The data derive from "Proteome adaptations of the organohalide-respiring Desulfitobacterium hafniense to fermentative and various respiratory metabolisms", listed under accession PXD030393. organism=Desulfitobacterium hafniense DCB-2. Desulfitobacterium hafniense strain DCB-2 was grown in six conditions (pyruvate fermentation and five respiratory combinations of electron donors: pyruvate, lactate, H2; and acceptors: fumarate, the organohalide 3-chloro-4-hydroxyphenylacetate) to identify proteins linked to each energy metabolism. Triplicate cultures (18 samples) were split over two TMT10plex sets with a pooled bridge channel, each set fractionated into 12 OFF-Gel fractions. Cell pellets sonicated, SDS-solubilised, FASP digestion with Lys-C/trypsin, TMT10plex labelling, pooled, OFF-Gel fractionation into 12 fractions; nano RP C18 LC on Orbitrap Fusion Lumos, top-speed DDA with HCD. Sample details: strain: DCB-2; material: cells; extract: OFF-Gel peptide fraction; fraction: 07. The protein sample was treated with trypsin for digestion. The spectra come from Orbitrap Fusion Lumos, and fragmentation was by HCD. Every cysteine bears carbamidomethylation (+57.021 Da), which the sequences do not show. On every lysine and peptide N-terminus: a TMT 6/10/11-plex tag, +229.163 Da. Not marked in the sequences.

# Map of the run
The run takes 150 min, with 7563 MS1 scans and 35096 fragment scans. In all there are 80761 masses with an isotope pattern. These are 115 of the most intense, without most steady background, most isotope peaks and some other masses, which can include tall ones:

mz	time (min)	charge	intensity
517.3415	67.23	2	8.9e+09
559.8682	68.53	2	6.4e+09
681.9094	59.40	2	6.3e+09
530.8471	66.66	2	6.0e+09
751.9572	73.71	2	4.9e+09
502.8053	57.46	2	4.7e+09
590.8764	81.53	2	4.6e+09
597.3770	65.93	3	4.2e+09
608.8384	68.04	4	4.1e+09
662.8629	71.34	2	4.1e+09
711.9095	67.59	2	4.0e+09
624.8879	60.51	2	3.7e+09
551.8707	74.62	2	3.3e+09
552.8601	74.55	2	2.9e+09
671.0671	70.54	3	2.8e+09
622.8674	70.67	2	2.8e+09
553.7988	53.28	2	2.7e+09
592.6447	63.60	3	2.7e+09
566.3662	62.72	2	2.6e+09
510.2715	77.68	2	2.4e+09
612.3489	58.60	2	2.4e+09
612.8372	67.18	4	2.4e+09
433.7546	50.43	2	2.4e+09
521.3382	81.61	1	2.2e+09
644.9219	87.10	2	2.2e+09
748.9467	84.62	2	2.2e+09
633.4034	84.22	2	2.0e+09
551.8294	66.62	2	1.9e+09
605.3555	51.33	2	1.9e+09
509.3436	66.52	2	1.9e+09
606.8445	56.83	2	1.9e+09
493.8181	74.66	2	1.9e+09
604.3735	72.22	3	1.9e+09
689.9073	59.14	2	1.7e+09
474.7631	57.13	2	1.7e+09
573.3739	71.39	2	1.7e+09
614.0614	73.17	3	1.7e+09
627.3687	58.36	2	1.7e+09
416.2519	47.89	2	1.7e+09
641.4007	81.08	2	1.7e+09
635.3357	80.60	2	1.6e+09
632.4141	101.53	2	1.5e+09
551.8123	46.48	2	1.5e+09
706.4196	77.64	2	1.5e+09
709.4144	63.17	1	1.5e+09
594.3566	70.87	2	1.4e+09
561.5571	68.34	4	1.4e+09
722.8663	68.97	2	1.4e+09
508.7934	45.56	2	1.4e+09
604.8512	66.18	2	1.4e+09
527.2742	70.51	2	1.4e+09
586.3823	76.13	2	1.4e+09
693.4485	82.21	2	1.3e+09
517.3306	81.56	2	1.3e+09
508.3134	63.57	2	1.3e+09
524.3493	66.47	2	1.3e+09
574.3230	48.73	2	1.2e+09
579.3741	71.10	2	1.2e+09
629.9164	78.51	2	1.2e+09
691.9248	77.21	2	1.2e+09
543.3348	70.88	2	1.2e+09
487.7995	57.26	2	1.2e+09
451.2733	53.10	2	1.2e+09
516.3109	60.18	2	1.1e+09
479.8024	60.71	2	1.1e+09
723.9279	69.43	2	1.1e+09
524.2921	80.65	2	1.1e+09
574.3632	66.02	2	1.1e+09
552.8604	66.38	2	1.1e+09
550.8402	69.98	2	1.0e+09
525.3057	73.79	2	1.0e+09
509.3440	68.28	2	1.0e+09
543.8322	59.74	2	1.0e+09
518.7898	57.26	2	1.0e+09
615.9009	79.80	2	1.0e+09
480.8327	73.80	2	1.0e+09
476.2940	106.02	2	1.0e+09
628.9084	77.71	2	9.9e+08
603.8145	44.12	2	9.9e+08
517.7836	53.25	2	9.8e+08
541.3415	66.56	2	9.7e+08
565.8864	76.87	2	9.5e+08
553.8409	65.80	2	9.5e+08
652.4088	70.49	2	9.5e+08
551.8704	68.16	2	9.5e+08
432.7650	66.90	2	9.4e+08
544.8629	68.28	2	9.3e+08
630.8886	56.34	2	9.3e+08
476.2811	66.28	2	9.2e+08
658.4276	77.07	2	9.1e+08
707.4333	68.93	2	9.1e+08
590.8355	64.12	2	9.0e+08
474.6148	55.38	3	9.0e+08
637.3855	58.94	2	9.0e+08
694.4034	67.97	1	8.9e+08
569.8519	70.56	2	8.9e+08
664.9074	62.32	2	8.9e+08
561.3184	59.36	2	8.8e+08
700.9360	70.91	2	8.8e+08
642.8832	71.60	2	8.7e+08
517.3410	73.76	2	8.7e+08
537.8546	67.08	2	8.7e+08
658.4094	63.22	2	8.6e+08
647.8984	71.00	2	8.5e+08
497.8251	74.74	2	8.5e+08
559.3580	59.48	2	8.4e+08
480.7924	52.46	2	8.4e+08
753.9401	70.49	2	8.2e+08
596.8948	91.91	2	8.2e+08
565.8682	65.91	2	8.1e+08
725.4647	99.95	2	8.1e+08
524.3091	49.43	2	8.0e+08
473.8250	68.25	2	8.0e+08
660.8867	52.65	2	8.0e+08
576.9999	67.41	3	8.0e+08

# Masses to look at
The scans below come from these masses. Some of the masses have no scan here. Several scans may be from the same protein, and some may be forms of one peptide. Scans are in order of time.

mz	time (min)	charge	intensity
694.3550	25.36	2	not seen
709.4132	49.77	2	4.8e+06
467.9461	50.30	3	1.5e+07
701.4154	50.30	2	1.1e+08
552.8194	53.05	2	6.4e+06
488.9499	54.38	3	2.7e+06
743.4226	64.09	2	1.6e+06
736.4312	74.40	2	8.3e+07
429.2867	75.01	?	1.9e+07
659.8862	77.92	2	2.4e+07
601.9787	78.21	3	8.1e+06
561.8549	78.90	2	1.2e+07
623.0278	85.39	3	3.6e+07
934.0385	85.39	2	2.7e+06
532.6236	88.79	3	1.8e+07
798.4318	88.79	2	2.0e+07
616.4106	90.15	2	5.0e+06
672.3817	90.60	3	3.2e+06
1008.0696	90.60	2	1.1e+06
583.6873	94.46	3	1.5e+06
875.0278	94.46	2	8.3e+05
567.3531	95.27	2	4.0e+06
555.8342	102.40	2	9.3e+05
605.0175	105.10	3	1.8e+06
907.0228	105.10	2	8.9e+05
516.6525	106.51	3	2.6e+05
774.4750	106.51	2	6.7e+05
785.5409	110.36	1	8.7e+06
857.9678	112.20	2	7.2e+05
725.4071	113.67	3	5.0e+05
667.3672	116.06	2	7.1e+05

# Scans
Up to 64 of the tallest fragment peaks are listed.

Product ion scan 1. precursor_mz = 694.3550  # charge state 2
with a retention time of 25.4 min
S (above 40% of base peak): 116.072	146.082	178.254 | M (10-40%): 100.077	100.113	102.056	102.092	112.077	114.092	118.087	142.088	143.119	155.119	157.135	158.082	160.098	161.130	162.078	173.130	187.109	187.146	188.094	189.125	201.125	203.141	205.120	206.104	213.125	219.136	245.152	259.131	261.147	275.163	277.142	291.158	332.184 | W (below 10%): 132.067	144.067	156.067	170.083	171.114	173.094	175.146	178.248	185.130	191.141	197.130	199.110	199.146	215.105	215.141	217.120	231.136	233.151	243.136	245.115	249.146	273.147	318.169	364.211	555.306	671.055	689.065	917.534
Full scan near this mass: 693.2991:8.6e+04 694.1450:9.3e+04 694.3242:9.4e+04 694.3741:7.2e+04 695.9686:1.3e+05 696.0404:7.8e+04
Possible identities: unknown

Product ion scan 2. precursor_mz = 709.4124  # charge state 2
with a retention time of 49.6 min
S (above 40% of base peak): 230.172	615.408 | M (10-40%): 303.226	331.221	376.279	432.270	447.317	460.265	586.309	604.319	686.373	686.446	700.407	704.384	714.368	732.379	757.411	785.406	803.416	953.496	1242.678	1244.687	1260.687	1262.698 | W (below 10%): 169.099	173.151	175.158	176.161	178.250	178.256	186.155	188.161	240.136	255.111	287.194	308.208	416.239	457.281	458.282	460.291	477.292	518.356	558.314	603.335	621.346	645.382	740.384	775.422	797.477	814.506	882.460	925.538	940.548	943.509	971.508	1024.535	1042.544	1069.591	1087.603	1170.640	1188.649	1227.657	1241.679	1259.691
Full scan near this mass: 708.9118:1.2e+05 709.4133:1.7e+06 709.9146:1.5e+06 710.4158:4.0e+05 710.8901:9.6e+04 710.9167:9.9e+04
Possible identities: unidentified

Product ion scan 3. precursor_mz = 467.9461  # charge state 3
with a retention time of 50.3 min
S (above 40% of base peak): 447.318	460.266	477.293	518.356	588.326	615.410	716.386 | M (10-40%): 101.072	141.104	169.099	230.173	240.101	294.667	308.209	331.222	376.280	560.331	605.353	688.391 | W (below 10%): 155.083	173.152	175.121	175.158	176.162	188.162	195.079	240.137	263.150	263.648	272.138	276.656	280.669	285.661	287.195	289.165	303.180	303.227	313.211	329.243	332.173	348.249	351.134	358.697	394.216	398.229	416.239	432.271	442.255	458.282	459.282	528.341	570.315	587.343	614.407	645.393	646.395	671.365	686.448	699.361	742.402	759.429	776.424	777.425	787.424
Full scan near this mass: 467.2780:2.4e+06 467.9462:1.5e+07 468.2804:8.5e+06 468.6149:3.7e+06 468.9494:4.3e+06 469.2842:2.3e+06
Possible identities: {"TEQQAPAAK": "confident, 99%"}
Annotation: 376.280 y1; 447.318 y2; 518.356 y3; 615.410 y4; 308.209 y4++; 686.448 y5; 331.222 b1; 460.266 b2; 588.326 b3; 716.386 b4; 787.424 b5; 442.255 b2-H2O; 570.315 b3-H2O; 699.361 b4-NH3; 303.227 a1; 432.271 a2; 560.331 a3; 688.391 a4; 759.429 a5; 141.104 AP-CO internal; 169.099 AP internal; 240.137 APA internal; 101.072 Imm-Q; 230.173 whole tag

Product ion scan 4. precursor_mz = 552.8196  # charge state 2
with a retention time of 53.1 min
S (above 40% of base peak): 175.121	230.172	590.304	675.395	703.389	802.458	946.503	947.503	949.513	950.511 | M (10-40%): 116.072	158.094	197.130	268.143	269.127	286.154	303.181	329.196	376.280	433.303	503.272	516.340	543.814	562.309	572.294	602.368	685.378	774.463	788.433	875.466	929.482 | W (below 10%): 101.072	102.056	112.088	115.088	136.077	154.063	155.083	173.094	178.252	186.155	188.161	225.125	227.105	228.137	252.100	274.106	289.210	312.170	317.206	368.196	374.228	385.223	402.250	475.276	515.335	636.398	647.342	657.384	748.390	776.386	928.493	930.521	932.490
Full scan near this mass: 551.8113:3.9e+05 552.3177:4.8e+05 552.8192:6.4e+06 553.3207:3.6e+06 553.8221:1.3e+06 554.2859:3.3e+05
Possible identities: {"SGESLVQR": "confident, 99%"}
Annotation: 175.121 y1; 303.181 y2; 402.250 y3; 515.335 y4; 602.368 y5; 788.433 y7; 317.206 b1; 374.228 b2; 503.272 b3; 590.304 b4; 703.389 b5; 802.458 b6; 930.521 b7; 158.094 y1-NH3; 286.154 y2-NH3; 385.223 y3-NH3; 572.294 b4-H2O; 685.378 b5-H2O; 289.210 a1; 475.276 a3; 562.309 a4; 675.395 a5; 774.463 a6; 543.814 precursor-H2O++; 228.137 VQ internal; 274.106 GES internal; 101.072 Imm-Q; 102.056 Imm-E; 112.088 Imm-R-NH3; 230.172 whole tag

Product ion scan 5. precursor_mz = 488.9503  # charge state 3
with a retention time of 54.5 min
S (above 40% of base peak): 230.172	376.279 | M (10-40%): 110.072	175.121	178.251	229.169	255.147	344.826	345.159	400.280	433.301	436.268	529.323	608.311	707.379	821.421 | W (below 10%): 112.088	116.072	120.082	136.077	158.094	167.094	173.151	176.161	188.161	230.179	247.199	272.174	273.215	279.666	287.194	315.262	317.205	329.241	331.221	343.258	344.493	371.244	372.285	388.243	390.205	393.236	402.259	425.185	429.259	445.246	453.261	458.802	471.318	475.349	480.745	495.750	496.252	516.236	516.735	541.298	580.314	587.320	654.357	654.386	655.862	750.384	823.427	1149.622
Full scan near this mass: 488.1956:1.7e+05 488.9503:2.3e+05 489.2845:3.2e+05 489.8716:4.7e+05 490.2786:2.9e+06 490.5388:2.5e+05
Possible identities: {"GDRPYGDVK": "probable, 90%"}
Annotation: 376.279 y1; 475.349 y2; 287.194 b1; 279.666 b3++; 495.750 b7++; 541.298 b3-NH3; 112.088 Imm-R-NH3; 136.077 Imm-Y; 230.172 whole tag

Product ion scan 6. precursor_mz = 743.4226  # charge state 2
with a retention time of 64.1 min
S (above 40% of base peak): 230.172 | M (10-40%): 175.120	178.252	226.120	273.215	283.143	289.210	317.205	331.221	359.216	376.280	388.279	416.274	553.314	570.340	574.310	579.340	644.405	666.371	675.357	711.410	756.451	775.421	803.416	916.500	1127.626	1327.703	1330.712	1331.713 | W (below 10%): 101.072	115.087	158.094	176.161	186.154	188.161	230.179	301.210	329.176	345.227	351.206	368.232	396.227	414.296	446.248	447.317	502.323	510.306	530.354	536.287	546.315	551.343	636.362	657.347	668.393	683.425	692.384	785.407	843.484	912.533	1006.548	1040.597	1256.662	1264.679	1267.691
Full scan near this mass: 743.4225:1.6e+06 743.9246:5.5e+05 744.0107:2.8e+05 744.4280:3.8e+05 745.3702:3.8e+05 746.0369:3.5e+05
Possible identities: {"ESQTQLPQGIR": "confident, 99%"}
Annotation: 175.120 y1; 345.227 y3; 570.340 y5; 683.425 y6; 912.533 y8; 1040.597 y9; 1127.626 y10; 359.216 b1; 446.248 b2; 574.310 b3; 675.357 b4; 803.416 b5; 916.500 b6; 158.094 y1-NH3; 553.314 y5-NH3; 657.347 b4-H2O; 785.407 b5-H2O; 331.221 a1; 546.315 a3; 775.421 a5; 283.143 PQG internal; 396.227 LPQG internal; 101.072 Imm-Q; 230.172 whole tag

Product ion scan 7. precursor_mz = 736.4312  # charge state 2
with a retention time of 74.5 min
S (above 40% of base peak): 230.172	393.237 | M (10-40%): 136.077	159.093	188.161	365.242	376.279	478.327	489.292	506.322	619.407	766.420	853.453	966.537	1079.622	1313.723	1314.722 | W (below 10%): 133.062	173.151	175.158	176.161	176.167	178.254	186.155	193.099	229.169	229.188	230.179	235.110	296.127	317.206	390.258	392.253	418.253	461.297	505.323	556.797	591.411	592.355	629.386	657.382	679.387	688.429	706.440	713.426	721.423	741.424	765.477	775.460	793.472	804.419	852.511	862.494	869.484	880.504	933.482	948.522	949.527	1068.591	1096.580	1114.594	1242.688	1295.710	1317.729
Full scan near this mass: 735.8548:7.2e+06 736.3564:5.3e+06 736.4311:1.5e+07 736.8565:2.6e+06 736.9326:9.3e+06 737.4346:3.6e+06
Possible identities: {"YILSSSSEK": "confident, 99%"}
Annotation: 376.279 y1; 505.323 y2; 592.355 y3; 679.387 y4; 766.420 y5; 853.453 y6; 966.537 y7; 1079.622 y8; 393.237 b1; 506.322 b2; 619.407 b3; 706.440 b4; 793.472 b5; 880.504 b6; 1096.580 b8; 948.522 y7-H2O; 688.429 b4-H2O; 775.460 b5-H2O; 862.494 b6-H2O; 949.527 b7-H2O; 365.242 a1; 478.327 a2; 591.411 a3; 765.477 a5; 852.511 a6; 1068.591 a8; 136.077 Imm-Y; 230.172 whole tag

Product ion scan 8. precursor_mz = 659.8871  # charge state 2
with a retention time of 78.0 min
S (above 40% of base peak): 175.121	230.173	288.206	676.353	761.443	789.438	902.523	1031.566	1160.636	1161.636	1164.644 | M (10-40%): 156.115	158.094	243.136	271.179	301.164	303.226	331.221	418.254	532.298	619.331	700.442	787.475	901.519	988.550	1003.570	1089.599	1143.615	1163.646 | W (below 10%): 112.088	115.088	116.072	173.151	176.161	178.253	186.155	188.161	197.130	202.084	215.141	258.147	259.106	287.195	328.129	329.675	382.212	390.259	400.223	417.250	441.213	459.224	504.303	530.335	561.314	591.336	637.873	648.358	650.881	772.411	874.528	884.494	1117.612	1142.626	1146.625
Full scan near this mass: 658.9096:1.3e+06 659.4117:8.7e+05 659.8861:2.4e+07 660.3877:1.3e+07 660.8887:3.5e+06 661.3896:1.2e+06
Possible identities: {"TSNSGLLELR": "confident, 99%"}
Annotation: 175.121 y1; 288.206 y2; 417.250 y3; 530.335 y4; 700.442 y6; 787.475 y7; 901.519 y8; 988.550 y9; 331.221 b1; 418.254 b2; 532.298 b3; 619.331 b4; 676.353 b5; 789.438 b6; 902.523 b7; 1031.566 b8; 158.094 y1-NH3; 271.179 y2-NH3; 400.223 y3-NH3; 884.494 y8-NH3; 772.411 b6-NH3; 303.226 a1; 390.259 a2; 504.303 a3; 591.336 a4; 648.358 a5; 761.443 a6; 874.528 a7; 1003.570 a8; 650.881 precursor-H2O++; 202.084 SN internal; 215.141 LE-CO internal; 243.136 LE internal; 258.147 SGL internal; 259.106 NSG internal; 112.088 Imm-R-NH3; 230.173 whole tag

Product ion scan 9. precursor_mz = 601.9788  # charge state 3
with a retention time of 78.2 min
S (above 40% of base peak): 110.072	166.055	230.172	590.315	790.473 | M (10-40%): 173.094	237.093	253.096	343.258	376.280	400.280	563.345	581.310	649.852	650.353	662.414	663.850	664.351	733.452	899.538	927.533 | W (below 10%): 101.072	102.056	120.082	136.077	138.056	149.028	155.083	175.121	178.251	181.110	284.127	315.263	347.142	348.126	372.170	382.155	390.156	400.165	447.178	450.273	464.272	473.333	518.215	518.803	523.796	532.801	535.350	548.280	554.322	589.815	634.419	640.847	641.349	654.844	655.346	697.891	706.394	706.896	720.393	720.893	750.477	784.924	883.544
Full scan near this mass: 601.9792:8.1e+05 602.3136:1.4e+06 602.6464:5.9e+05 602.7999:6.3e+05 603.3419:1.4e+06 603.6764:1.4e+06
Possible identities: {"IGYVAGHHDFIQAM[+15.9949]": "confident, 99%"}
Annotation: 166.055 y1; 237.093 y2; 343.258 b1; 400.280 b2; 563.345 b3; 662.414 b4; 733.452 b5; 790.473 b6; 927.533 b7; 464.272 b7++; 532.801 b8++; 590.315 b9++; 663.850 b10++; 720.393 b11++; 102.056 y1-CH4SO; 173.094 y2-CH4SO; 347.142 y3-H2O; 348.126 y3-NH3; 523.796 b8-H2O++; 581.310 b9-H2O++; 654.844 b10-H2O++; 315.263 a1; 535.350 a3; 634.419 a4; 899.538 a7; 253.096 HD internal; 390.156 HHD internal; 400.165 HDF internal; 447.178 GHHD internal; 101.072 Imm-Q; 110.072 Imm-H; 120.082 Imm-F; 136.077 Imm-Y; 230.172 whole tag; 655.346 b10-H2O++ isotope; 664.351 b10++ isotope; 720.893 b11++ isotope

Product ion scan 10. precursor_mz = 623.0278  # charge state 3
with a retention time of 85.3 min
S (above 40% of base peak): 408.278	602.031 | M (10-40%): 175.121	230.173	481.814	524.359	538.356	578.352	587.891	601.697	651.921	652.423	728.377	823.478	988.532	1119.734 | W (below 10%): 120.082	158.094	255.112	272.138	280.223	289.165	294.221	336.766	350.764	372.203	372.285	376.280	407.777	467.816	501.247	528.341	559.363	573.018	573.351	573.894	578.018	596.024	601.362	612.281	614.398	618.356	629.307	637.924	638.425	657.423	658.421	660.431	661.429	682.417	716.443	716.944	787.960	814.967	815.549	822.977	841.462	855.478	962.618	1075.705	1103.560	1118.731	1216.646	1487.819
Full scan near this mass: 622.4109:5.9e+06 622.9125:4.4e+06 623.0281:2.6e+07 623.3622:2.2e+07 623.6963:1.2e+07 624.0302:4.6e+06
Possible identities: {"KLDFLVQEM[+15.9949]NR": "confident, 99%"}
Annotation: 175.121 y1; 289.165 y2; 294.221 b1++; 350.764 b2++; 815.549 b3; 408.278 b3++; 962.618 b4; 481.814 b4++; 1075.705 b5; 538.356 b5++; 587.891 b6++; 651.921 b7++; 716.443 b8++; 158.094 y1-NH3; 272.138 y2-NH3; 372.203 y3-CH4SO; 501.247 y4-CH4SO; 629.307 y5-CH4SO; 728.377 y6-CH4SO; 841.462 y7-CH4SO; 988.532 y8-CH4SO; 1103.560 y9-CH4SO; 1216.646 y10-CH4SO; 601.697 precursor-CH4SO+++; 120.082 Imm-F; 230.173 whole tag; 652.423 b7++ isotope; 716.944 b8++ isotope

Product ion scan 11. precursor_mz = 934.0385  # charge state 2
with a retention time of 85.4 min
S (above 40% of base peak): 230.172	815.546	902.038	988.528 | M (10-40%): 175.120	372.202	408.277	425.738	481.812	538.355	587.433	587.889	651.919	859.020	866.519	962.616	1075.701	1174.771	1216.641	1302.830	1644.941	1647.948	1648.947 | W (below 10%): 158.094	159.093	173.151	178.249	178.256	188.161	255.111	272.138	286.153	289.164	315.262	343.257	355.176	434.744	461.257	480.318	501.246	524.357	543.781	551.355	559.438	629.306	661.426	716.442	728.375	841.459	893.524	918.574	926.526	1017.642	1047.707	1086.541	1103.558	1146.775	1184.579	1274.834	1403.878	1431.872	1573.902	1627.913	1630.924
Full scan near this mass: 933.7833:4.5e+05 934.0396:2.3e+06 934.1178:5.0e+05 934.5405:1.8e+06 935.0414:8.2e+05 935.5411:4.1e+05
The same neutral mass as scan 10, at another charge and at about the same time. Shared peaks include that scan's b4, b5, b5++, b6++, b7++, b8++, y1 and y2.
Possible identities: {"KLDFLVQEM[+15.9949]NR": "confident, 99%"}
Annotation: 175.120 y1; 289.164 y2; 587.433 b1; 815.546 b3; 962.616 b4; 1075.701 b5; 538.355 b5++; 1174.771 b6; 587.889 b6++; 1302.830 b7; 651.919 b7++; 1431.872 b8; 716.442 b8++; 158.094 y1-NH3; 272.138 y2-NH3; 372.202 y3-CH4SO; 501.246 y4-CH4SO; 629.306 y5-CH4SO; 728.375 y6-CH4SO; 841.459 y7-CH4SO; 988.528 y8-CH4SO; 1103.558 y9-CH4SO; 1216.641 y10-CH4SO; 559.438 a1; 1047.707 a5; 1146.775 a6; 1274.834 a7; 1403.878 a8; 902.038 precursor-CH4SO++; 230.172 whole tag

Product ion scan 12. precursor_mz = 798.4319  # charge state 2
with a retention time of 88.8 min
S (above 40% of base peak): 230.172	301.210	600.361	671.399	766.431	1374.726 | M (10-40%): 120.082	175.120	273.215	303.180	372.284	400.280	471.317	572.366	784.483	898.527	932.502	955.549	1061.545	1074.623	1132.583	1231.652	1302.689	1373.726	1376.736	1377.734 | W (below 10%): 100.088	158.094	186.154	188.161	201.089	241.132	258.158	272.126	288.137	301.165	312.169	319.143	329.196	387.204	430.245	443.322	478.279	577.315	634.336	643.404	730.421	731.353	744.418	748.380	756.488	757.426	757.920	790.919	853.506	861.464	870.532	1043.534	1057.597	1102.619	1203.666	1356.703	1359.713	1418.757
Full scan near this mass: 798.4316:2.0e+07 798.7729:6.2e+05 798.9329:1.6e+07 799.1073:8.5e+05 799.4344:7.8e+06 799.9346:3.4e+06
Possible identities: {"AVAEALNGFTAM[+15.9949]R": "confident, 99%"}
Annotation: 175.120 y1; 301.210 b1; 400.280 b2; 471.317 b3; 600.361 b4; 671.399 b5; 784.483 b6; 898.527 b7; 955.549 b8; 1102.619 b9; 1203.666 b10; 158.094 y1-NH3; 258.158 y2-CH4SO; 329.196 y3-CH4SO; 430.245 y4-CH4SO; 577.315 y5-CH4SO; 634.336 y6-CH4SO; 748.380 y7-CH4SO; 861.464 y8-CH4SO; 932.502 y9-CH4SO; 1061.545 y10-CH4SO; 1132.583 y11-CH4SO; 1231.652 y12-CH4SO; 273.215 a1; 372.284 a2; 443.322 a3; 572.366 a4; 643.404 a5; 756.488 a6; 870.532 a7; 1074.623 a9; 766.431 precursor-CH4SO++; 272.126 AEA internal; 319.143 NGF internal; 120.082 Imm-F; 230.172 whole tag

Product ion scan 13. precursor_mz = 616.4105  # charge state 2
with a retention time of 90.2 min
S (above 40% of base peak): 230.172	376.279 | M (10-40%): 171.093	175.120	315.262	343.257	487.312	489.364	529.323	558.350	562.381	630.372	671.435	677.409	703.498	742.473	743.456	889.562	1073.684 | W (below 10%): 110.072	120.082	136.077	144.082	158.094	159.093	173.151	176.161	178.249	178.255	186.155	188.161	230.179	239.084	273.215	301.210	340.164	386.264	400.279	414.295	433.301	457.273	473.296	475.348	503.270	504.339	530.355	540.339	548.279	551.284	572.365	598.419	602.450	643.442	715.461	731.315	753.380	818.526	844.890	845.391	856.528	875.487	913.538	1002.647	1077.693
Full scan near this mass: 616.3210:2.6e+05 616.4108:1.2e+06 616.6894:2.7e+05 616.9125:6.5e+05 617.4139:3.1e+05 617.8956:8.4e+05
Possible identities: {"LADTILK": "confident, 99%"}
Annotation: 376.279 y1; 489.364 y2; 602.450 y3; 703.498 y4; 818.526 y5; 889.562 y6; 343.257 b1; 414.295 b2; 529.323 b3; 630.372 b4; 743.456 b5; 315.262 a1; 715.461 a5; 230.172 whole tag

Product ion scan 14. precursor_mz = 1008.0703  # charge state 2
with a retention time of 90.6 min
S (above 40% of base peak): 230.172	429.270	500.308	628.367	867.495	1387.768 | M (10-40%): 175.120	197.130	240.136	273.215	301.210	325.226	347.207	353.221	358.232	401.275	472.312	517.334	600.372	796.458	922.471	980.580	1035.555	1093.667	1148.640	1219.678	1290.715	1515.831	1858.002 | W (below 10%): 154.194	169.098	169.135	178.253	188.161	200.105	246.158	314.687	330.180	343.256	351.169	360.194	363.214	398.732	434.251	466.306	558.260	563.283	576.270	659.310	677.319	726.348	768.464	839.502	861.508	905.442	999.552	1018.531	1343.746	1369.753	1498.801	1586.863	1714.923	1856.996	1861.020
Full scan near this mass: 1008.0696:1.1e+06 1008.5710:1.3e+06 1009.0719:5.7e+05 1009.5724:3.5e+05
Possible identities: {"AGAAQPAAILPVYSETAR": "confident, 99%"}
Annotation: 175.120 y1; 246.158 y2; 347.207 y3; 563.283 y5; 726.348 y6; 922.471 y8; 1035.555 y9; 1148.640 y10; 1219.678 y11; 1290.715 y12; 1387.768 y13; 1515.831 y14; 1586.863 y15; 1714.923 y17; 301.210 b1; 358.232 b2; 429.270 b3; 500.308 b4; 628.367 b5; 796.458 b7; 867.495 b8; 980.580 b9; 1093.667 b10; 330.180 y3-NH3; 905.442 y8-NH3; 1018.531 y9-NH3; 1369.753 y13-H2O; 1498.801 y14-NH3; 273.215 a1; 401.275 a3; 472.312 a4; 600.372 a5; 768.464 a7; 839.502 a8; 999.552 precursor-NH3++; 169.098 PA internal; 169.135 PV-CO internal; 197.130 PV internal; 200.105 AQ internal; 240.136 PAA internal; 353.221 PAAI internal; 360.194 PVY internal; 466.306 PAAIL internal; 576.270 PVYSE internal; 677.319 PVYSET internal; 230.172 whole tag

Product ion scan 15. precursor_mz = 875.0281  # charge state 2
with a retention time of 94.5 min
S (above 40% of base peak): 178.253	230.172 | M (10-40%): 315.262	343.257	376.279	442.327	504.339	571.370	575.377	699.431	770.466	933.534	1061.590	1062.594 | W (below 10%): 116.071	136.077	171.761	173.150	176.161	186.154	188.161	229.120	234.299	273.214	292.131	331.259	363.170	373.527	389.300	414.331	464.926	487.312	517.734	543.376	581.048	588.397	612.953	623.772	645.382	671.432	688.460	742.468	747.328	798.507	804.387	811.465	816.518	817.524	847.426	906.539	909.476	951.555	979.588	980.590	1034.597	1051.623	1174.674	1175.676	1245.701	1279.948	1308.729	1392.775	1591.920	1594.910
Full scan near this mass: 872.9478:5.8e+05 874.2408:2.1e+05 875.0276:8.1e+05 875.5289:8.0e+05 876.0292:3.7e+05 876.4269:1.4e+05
Possible identities: {"LVEQAYQLAQK": "confident, 99%"}
Annotation: 376.279 y1; 504.339 y2; 575.377 y3; 688.460 y4; 816.518 y5; 979.588 y6; 343.257 b1; 442.327 b2; 571.370 b3; 699.431 b4; 770.466 b5; 933.534 b6; 1061.590 b7; 1174.674 b8; 487.312 y2-NH3; 671.432 y4-NH3; 315.262 a1; 414.331 a2; 543.376 a3; 742.468 a5; 229.120 VE internal; 292.131 YQ internal; 363.170 QAY internal; 136.077 Imm-Y; 230.172 whole tag; 817.524 y5 isotope; 980.590 y6 isotope; 1175.676 b8 isotope

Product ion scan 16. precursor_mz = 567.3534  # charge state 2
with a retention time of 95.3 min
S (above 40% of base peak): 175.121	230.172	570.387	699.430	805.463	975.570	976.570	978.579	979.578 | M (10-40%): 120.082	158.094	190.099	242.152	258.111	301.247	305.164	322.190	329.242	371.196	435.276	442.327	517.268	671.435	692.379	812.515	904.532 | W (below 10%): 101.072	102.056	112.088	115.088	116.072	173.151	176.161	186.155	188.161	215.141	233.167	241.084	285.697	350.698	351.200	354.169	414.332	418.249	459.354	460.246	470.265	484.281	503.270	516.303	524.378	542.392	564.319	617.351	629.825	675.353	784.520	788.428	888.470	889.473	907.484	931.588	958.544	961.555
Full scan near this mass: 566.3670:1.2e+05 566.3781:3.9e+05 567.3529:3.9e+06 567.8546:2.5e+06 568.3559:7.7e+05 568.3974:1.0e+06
Possible identities: {"VIQEIFR": "confident, 99%"}
Annotation: 175.121 y1; 322.190 y2; 435.276 y3; 564.319 y4; 692.379 y5; 805.463 y6; 329.242 b1; 442.327 b2; 570.387 b3; 699.430 b4; 812.515 b5; 158.094 y1-NH3; 305.164 y2-NH3; 418.249 y3-NH3; 675.353 y5-NH3; 301.247 a1; 414.332 a2; 542.392 a3; 671.435 a4; 784.520 a5; 242.152 IQ internal; 258.111 QE internal; 371.196 IQE internal; 484.281 IQEI internal; 101.072 Imm-Q; 102.056 Imm-E; 112.088 Imm-R-NH3; 120.082 Imm-F; 230.172 whole tag

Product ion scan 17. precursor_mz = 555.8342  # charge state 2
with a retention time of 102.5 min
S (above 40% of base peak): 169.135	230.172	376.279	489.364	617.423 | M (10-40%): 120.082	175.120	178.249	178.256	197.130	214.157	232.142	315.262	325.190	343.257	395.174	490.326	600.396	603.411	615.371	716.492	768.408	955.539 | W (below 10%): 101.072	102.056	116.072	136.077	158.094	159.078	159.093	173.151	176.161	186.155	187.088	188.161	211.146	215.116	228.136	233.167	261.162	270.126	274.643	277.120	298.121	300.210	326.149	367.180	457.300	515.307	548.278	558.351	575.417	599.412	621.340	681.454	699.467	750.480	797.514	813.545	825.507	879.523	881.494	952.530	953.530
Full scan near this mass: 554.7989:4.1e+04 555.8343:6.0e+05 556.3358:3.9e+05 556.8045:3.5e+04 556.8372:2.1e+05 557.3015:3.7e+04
Possible identities: {"IFLFEGR": "confident, 99%"}
Annotation: 175.120 y1; 232.142 y2; 621.340 y5; 768.408 y6; 343.257 b1; 490.326 b2; 603.411 b3; 750.480 b4; 879.523 b5; 158.094 y1-NH3; 215.116 y2-NH3; 315.262 a1; 575.417 a3; 102.056 Imm-E; 120.082 Imm-F; 230.172 whole tag

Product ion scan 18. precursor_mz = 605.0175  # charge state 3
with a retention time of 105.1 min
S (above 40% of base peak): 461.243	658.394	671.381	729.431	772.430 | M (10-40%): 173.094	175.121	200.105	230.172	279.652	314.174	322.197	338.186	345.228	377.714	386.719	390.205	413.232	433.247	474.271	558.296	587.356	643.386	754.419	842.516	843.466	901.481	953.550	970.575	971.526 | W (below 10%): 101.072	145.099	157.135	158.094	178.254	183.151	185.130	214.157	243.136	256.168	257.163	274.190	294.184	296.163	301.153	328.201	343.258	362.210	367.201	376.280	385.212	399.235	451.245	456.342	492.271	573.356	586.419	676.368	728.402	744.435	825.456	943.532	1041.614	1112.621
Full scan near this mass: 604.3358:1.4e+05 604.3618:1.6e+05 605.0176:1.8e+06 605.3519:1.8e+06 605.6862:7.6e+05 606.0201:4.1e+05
Possible identities: {"CAPITAQLAALEAVR": "confident, 99%"}
Annotation: 175.121 y1; 274.190 y2; 345.228 y3; 474.271 y4; 587.356 y5; 294.184 y5++; 658.394 y6; 729.431 y7; 842.516 y8; 970.575 y9; 1041.614 y10; 390.205 b1; 461.243 b2; 558.296 b3; 671.381 b4; 772.430 b5; 843.466 b6; 971.526 b7; 158.094 y1-NH3; 257.163 y2-NH3; 328.201 y3-NH3; 953.550 y9-NH3; 754.419 b5-H2O; 825.456 b6-H2O; 362.210 a1; 433.247 a2; 643.386 a4; 744.435 a5; 943.532 a7; 145.099 TA-CO internal; 157.135 LA-CO internal; 173.094 TA internal; 185.130 LA internal; 200.105 AQ internal; 243.136 LE internal; 256.168 LAA internal; 296.163 ALE-H2O internal; 301.153 TAQ internal; 314.174 ALE internal; 385.212 AALE internal; 101.072 Imm-Q; 230.172 whole tag

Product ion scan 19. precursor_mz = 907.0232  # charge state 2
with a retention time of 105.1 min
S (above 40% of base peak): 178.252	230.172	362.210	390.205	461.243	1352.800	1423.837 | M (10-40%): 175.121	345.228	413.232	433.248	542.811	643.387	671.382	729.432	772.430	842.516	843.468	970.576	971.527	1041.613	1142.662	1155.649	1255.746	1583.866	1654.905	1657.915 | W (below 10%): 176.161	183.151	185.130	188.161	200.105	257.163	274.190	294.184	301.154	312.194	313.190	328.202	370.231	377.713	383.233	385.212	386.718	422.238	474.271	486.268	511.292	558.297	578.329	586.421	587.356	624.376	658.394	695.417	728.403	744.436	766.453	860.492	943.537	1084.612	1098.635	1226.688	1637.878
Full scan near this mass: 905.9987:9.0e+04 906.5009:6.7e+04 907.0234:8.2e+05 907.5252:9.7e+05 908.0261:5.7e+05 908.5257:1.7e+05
The same neutral mass as scan 18, in a different charge state and at about the same time. Recurring here: that scan's y3, y4, y5, y6, y7, y8, y9 and y10.
Possible identities: {"CAPITAQLAALEAVR": "confident, 99%"}
Annotation: 175.121 y1; 274.190 y2; 345.228 y3; 474.271 y4; 587.356 y5; 658.394 y6; 729.432 y7; 842.516 y8; 970.576 y9; 1041.613 y10; 1142.662 y11; 1255.746 y12; 1352.800 y13; 1423.837 y14; 390.205 b1; 461.243 b2; 558.297 b3; 671.382 b4; 772.430 b5; 843.468 b6; 971.527 b7; 1084.612 b8; 1155.649 b9; 1226.688 b10; 257.163 y2-NH3; 328.202 y3-NH3; 362.210 a1; 433.248 a2; 643.387 a4; 744.436 a5; 943.537 a7; 185.130 LA internal; 200.105 AQ internal; 294.184 PIT-H2O internal; 301.154 TAQ internal; 312.194 PIT internal; 313.190 AQL internal; 383.233 APIT internal; 385.212 AALE internal; 511.292 PITAQ internal; 624.376 PITAQL internal; 230.172 whole tag

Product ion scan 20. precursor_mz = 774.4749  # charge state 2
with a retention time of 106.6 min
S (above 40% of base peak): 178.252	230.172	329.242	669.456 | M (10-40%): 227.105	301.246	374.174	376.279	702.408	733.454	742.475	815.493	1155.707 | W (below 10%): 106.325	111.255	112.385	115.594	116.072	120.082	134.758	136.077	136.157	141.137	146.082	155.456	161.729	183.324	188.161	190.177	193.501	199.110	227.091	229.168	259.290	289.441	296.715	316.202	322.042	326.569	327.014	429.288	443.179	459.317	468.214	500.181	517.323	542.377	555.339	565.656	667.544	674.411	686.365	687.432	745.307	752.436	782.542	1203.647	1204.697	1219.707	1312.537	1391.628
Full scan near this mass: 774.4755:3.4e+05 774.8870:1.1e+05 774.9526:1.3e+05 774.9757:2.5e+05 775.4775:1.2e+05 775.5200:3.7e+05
Possible identities: {"VPEFLPLM[+15.9949]K": "probable, 95%"}
Annotation: 376.279 y1; 733.454 y4; 1219.707 y8; 329.242 b1; 555.339 b3; 702.408 b4; 815.493 b5; 459.317 y2-CH4SO; 669.456 y4-CH4SO; 782.542 y5-CH4SO; 1155.707 y8-CH4SO; 301.246 a1; 674.411 a4; 742.475 precursor-CH4SO++; 374.174 PEF internal; 120.082 Imm-F; 230.172 whole tag

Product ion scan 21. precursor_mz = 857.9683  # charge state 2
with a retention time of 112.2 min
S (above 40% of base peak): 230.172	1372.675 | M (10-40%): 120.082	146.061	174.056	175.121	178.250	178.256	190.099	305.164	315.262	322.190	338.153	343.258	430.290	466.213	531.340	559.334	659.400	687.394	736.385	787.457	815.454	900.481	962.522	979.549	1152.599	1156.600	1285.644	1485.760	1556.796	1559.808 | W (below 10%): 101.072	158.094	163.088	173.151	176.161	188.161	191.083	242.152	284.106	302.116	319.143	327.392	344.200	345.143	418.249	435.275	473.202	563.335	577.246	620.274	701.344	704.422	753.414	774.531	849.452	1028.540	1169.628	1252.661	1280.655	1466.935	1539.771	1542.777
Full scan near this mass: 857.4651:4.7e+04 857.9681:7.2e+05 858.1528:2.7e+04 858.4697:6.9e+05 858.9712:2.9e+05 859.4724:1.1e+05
Possible identities: {"ISEQQFW[+3.9949]QIFR": "probable, 90%"}
Annotation: 175.121 y1; 322.190 y2; 435.275 y3; 563.335 y4; 753.414 y5; 900.481 y6; 1028.540 y7; 1156.600 y8; 1285.644 y9; 1372.675 y10; 343.258 b1; 430.290 b2; 559.334 b3; 687.394 b4; 815.454 b5; 962.522 b6; 1152.599 b7; 1280.655 b8; 158.094 y1-NH3; 305.164 y2-NH3; 418.249 y3-NH3; 736.385 y5-NH3; 315.262 a1; 531.340 a3; 659.400 a4; 787.457 a5; 1252.661 a8; 849.452 precursor-NH3++; 242.152 QI internal; 319.143 W[+3.9949]Q internal; 338.153 FW[+3.9949] internal; 345.143 SEQ internal; 466.213 QFW[+3.9949] internal; 473.202 SEQQ internal; 101.072 Imm-Q; 120.082 Imm-F; 230.172 whole tag

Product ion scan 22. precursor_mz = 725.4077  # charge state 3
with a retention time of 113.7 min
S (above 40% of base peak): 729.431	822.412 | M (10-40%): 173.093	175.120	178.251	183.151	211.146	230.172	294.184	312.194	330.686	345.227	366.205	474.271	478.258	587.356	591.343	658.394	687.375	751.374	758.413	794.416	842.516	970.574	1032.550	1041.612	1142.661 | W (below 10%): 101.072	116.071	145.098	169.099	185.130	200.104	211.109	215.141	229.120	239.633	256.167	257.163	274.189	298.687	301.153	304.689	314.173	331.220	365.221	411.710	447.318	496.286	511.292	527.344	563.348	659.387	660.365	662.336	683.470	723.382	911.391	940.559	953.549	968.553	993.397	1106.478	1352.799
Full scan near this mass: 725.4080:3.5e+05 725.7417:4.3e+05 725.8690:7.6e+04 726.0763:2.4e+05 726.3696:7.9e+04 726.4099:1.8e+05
Relative to scan 19, the neutral mass is about 361.17 Da heavier. Recurring here: scan 19's y5, y6, y7, y8, y9, y10, y11 and y13. Moved by the same mass: that scan's b1 to 751.374 (b4 here), b2 to 822.412 (b5 here), b4 to 1032.550 (b7 here).
Possible identities: {"TM[+15.9949]LCAPITAQLAALEAVR": "confident, 99%"}
Annotation: 175.120 y1; 274.189 y2; 345.227 y3; 474.271 y4; 587.356 y5; 294.184 y5++; 658.394 y6; 729.431 y7; 365.221 y7++; 842.516 y8; 970.574 y9; 1041.612 y10; 1142.661 y11; 1352.799 y13; 331.220 b1; 478.258 b2; 591.343 b3; 751.374 b4; 822.412 b5; 1032.550 b7; 257.163 y2-NH3; 953.549 y9-NH3; 527.344 b3-CH4SO; 687.375 b4-CH4SO; 758.413 b5-CH4SO; 968.553 b7-CH4SO; 563.348 a3; 723.382 a4; 794.416 a5; 145.098 TA-CO internal; 169.099 AP internal; 173.093 TA internal; 183.151 PI-CO internal; 185.130 LA internal; 200.104 AQ internal; 211.146 PI internal; 215.141 IT internal; 256.167 LAA internal; 301.153 TAQ internal; 312.194 PIT internal; 314.173 ALE internal; 511.292 PITAQ internal; 101.072 Imm-Q; 230.172 whole tag

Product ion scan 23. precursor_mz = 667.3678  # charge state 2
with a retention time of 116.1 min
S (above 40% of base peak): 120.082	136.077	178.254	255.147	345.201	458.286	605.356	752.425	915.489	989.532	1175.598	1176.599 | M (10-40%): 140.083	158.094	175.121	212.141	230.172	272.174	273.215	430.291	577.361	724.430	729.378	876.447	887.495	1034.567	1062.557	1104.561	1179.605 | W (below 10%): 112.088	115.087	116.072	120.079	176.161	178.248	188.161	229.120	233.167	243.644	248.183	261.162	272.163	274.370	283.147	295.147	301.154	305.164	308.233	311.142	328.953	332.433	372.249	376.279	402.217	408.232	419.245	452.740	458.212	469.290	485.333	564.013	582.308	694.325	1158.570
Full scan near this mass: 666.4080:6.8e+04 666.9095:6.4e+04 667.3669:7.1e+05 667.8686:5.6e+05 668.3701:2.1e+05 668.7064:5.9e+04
Possible identities: {"DLFFYFPR": "confident, 99%"}
Annotation: 175.121 y1; 272.174 y2; 419.245 y3; 582.308 y4; 729.378 y5; 876.447 y6; 989.532 y7; 345.201 b1; 458.286 b2; 605.356 b3; 752.425 b4; 915.489 b5; 1062.557 b6; 158.094 y1-NH3; 255.147 y2-NH3; 402.217 y3-NH3; 283.147 y4-NH3++; 430.291 a2; 577.361 a3; 724.430 a4; 887.495 a5; 1034.567 a6; 233.167 LF-CO internal; 261.162 LF internal; 295.147 FF internal; 311.142 FY internal; 408.232 LFF internal; 458.212 FFY internal; 112.088 Imm-R-NH3; 120.082 Imm-F; 136.077 Imm-Y; 230.172 whole tag

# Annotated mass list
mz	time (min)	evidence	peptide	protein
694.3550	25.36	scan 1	no label	-
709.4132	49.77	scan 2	no label	-
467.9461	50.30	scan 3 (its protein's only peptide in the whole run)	TEQQAPAAK	Uncharacterized protein (B8G0P5) (rests on one peptide)
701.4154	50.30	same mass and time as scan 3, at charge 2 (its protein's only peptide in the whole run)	TEQQAPAAK	Uncharacterized protein (B8G0P5) (rests on one peptide)
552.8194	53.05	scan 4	SGESLVQR	ATP-dependent DNA helicase RecG (B8FS62)
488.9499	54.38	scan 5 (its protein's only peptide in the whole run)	GDRPYGDVK	amj (rests on one peptide)
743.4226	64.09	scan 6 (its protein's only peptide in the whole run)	ESQTQLPQGIR	hisI (rests on one peptide)
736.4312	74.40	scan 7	YILSSSSEK	Uncharacterized protein (B8FW20)
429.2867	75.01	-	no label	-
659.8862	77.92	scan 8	TSNSGLLELR	Aminotransferase (B8FTJ7)
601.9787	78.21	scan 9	IGYVAGHHDFIQAM[+15.9949]	Aminotransferase (B8FTJ7)
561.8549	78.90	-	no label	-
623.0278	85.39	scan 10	KLDFLVQEM[+15.9949]NR	YicC family protein (B8FSC4)
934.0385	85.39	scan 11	KLDFLVQEM[+15.9949]NR	YicC family protein (B8FSC4)
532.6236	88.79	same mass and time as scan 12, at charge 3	AVAEALNGFTAM[+15.9949]R	YicC family protein (B8FSC4)
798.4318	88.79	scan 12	AVAEALNGFTAM[+15.9949]R	YicC family protein (B8FSC4)
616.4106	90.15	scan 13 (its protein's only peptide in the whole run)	LADTILK	DEAD/DEAH box helicase domain protein (B8FPB9) (rests on one peptide)
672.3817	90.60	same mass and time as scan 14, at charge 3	AGAAQPAAILPVYSETAR	ATP-dependent DNA helicase RecG (B8FS62)
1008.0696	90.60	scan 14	AGAAQPAAILPVYSETAR	ATP-dependent DNA helicase RecG (B8FS62)
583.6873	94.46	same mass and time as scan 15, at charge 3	LVEQAYQLAQK	ATP-dependent DNA helicase RecG (B8FS62)
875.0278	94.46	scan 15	LVEQAYQLAQK	ATP-dependent DNA helicase RecG (B8FS62)
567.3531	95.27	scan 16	VIQEIFR	ATP-dependent DNA helicase RecG (B8FS62)
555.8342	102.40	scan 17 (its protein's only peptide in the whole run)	IFLFEGR	ABC transporter related (B8FZ99) (rests on one peptide)
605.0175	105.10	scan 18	CAPITAQLAALEAVR	Aminotransferase (B8FTJ7)
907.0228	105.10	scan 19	CAPITAQLAALEAVR	Aminotransferase (B8FTJ7)
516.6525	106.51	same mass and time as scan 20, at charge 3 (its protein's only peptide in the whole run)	VPEFLPLM[+15.9949]K	Uroporphyrinogen decarboxylase (URO-D) domain-containing protein (B8FQI1) (rests on one peptide)
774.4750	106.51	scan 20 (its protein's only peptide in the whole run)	VPEFLPLM[+15.9949]K	Uroporphyrinogen decarboxylase (URO-D) domain-containing protein (B8FQI1) (rests on one peptide)
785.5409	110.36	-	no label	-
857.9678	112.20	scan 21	ISEQQFW[+3.9949]QIFR	Uncharacterized protein (B8FZZ5)
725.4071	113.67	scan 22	TM[+15.9949]LCAPITAQLAALEAVR	Aminotransferase (B8FTJ7)
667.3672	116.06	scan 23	DLFFYFPR	ATP-dependent DNA helicase RecG (B8FS62)

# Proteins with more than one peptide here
- Scans 4, 14, 15, 16 and 23: 5 peptides of ATP-dependent DNA helicase RecG (Dhaf_3834, B8FS62). These scans cover residues 169-176, 268-285, 373-380, 396-402 and 768-778 of its 805 residues.
- Scans 8, 9, 18, 19 and 22: 4 peptides of Aminotransferase (Dhaf_2403, B8FTJ7). These scans cover residues 62-71, 243-256 and 263-280 of its 387 residues.
- Scans 10, 11 and 12: 2 peptides of YicC family protein (Dhaf_3896, B8FSC4). These scans cover residues 132-144 and 243-253 of its 289 residues.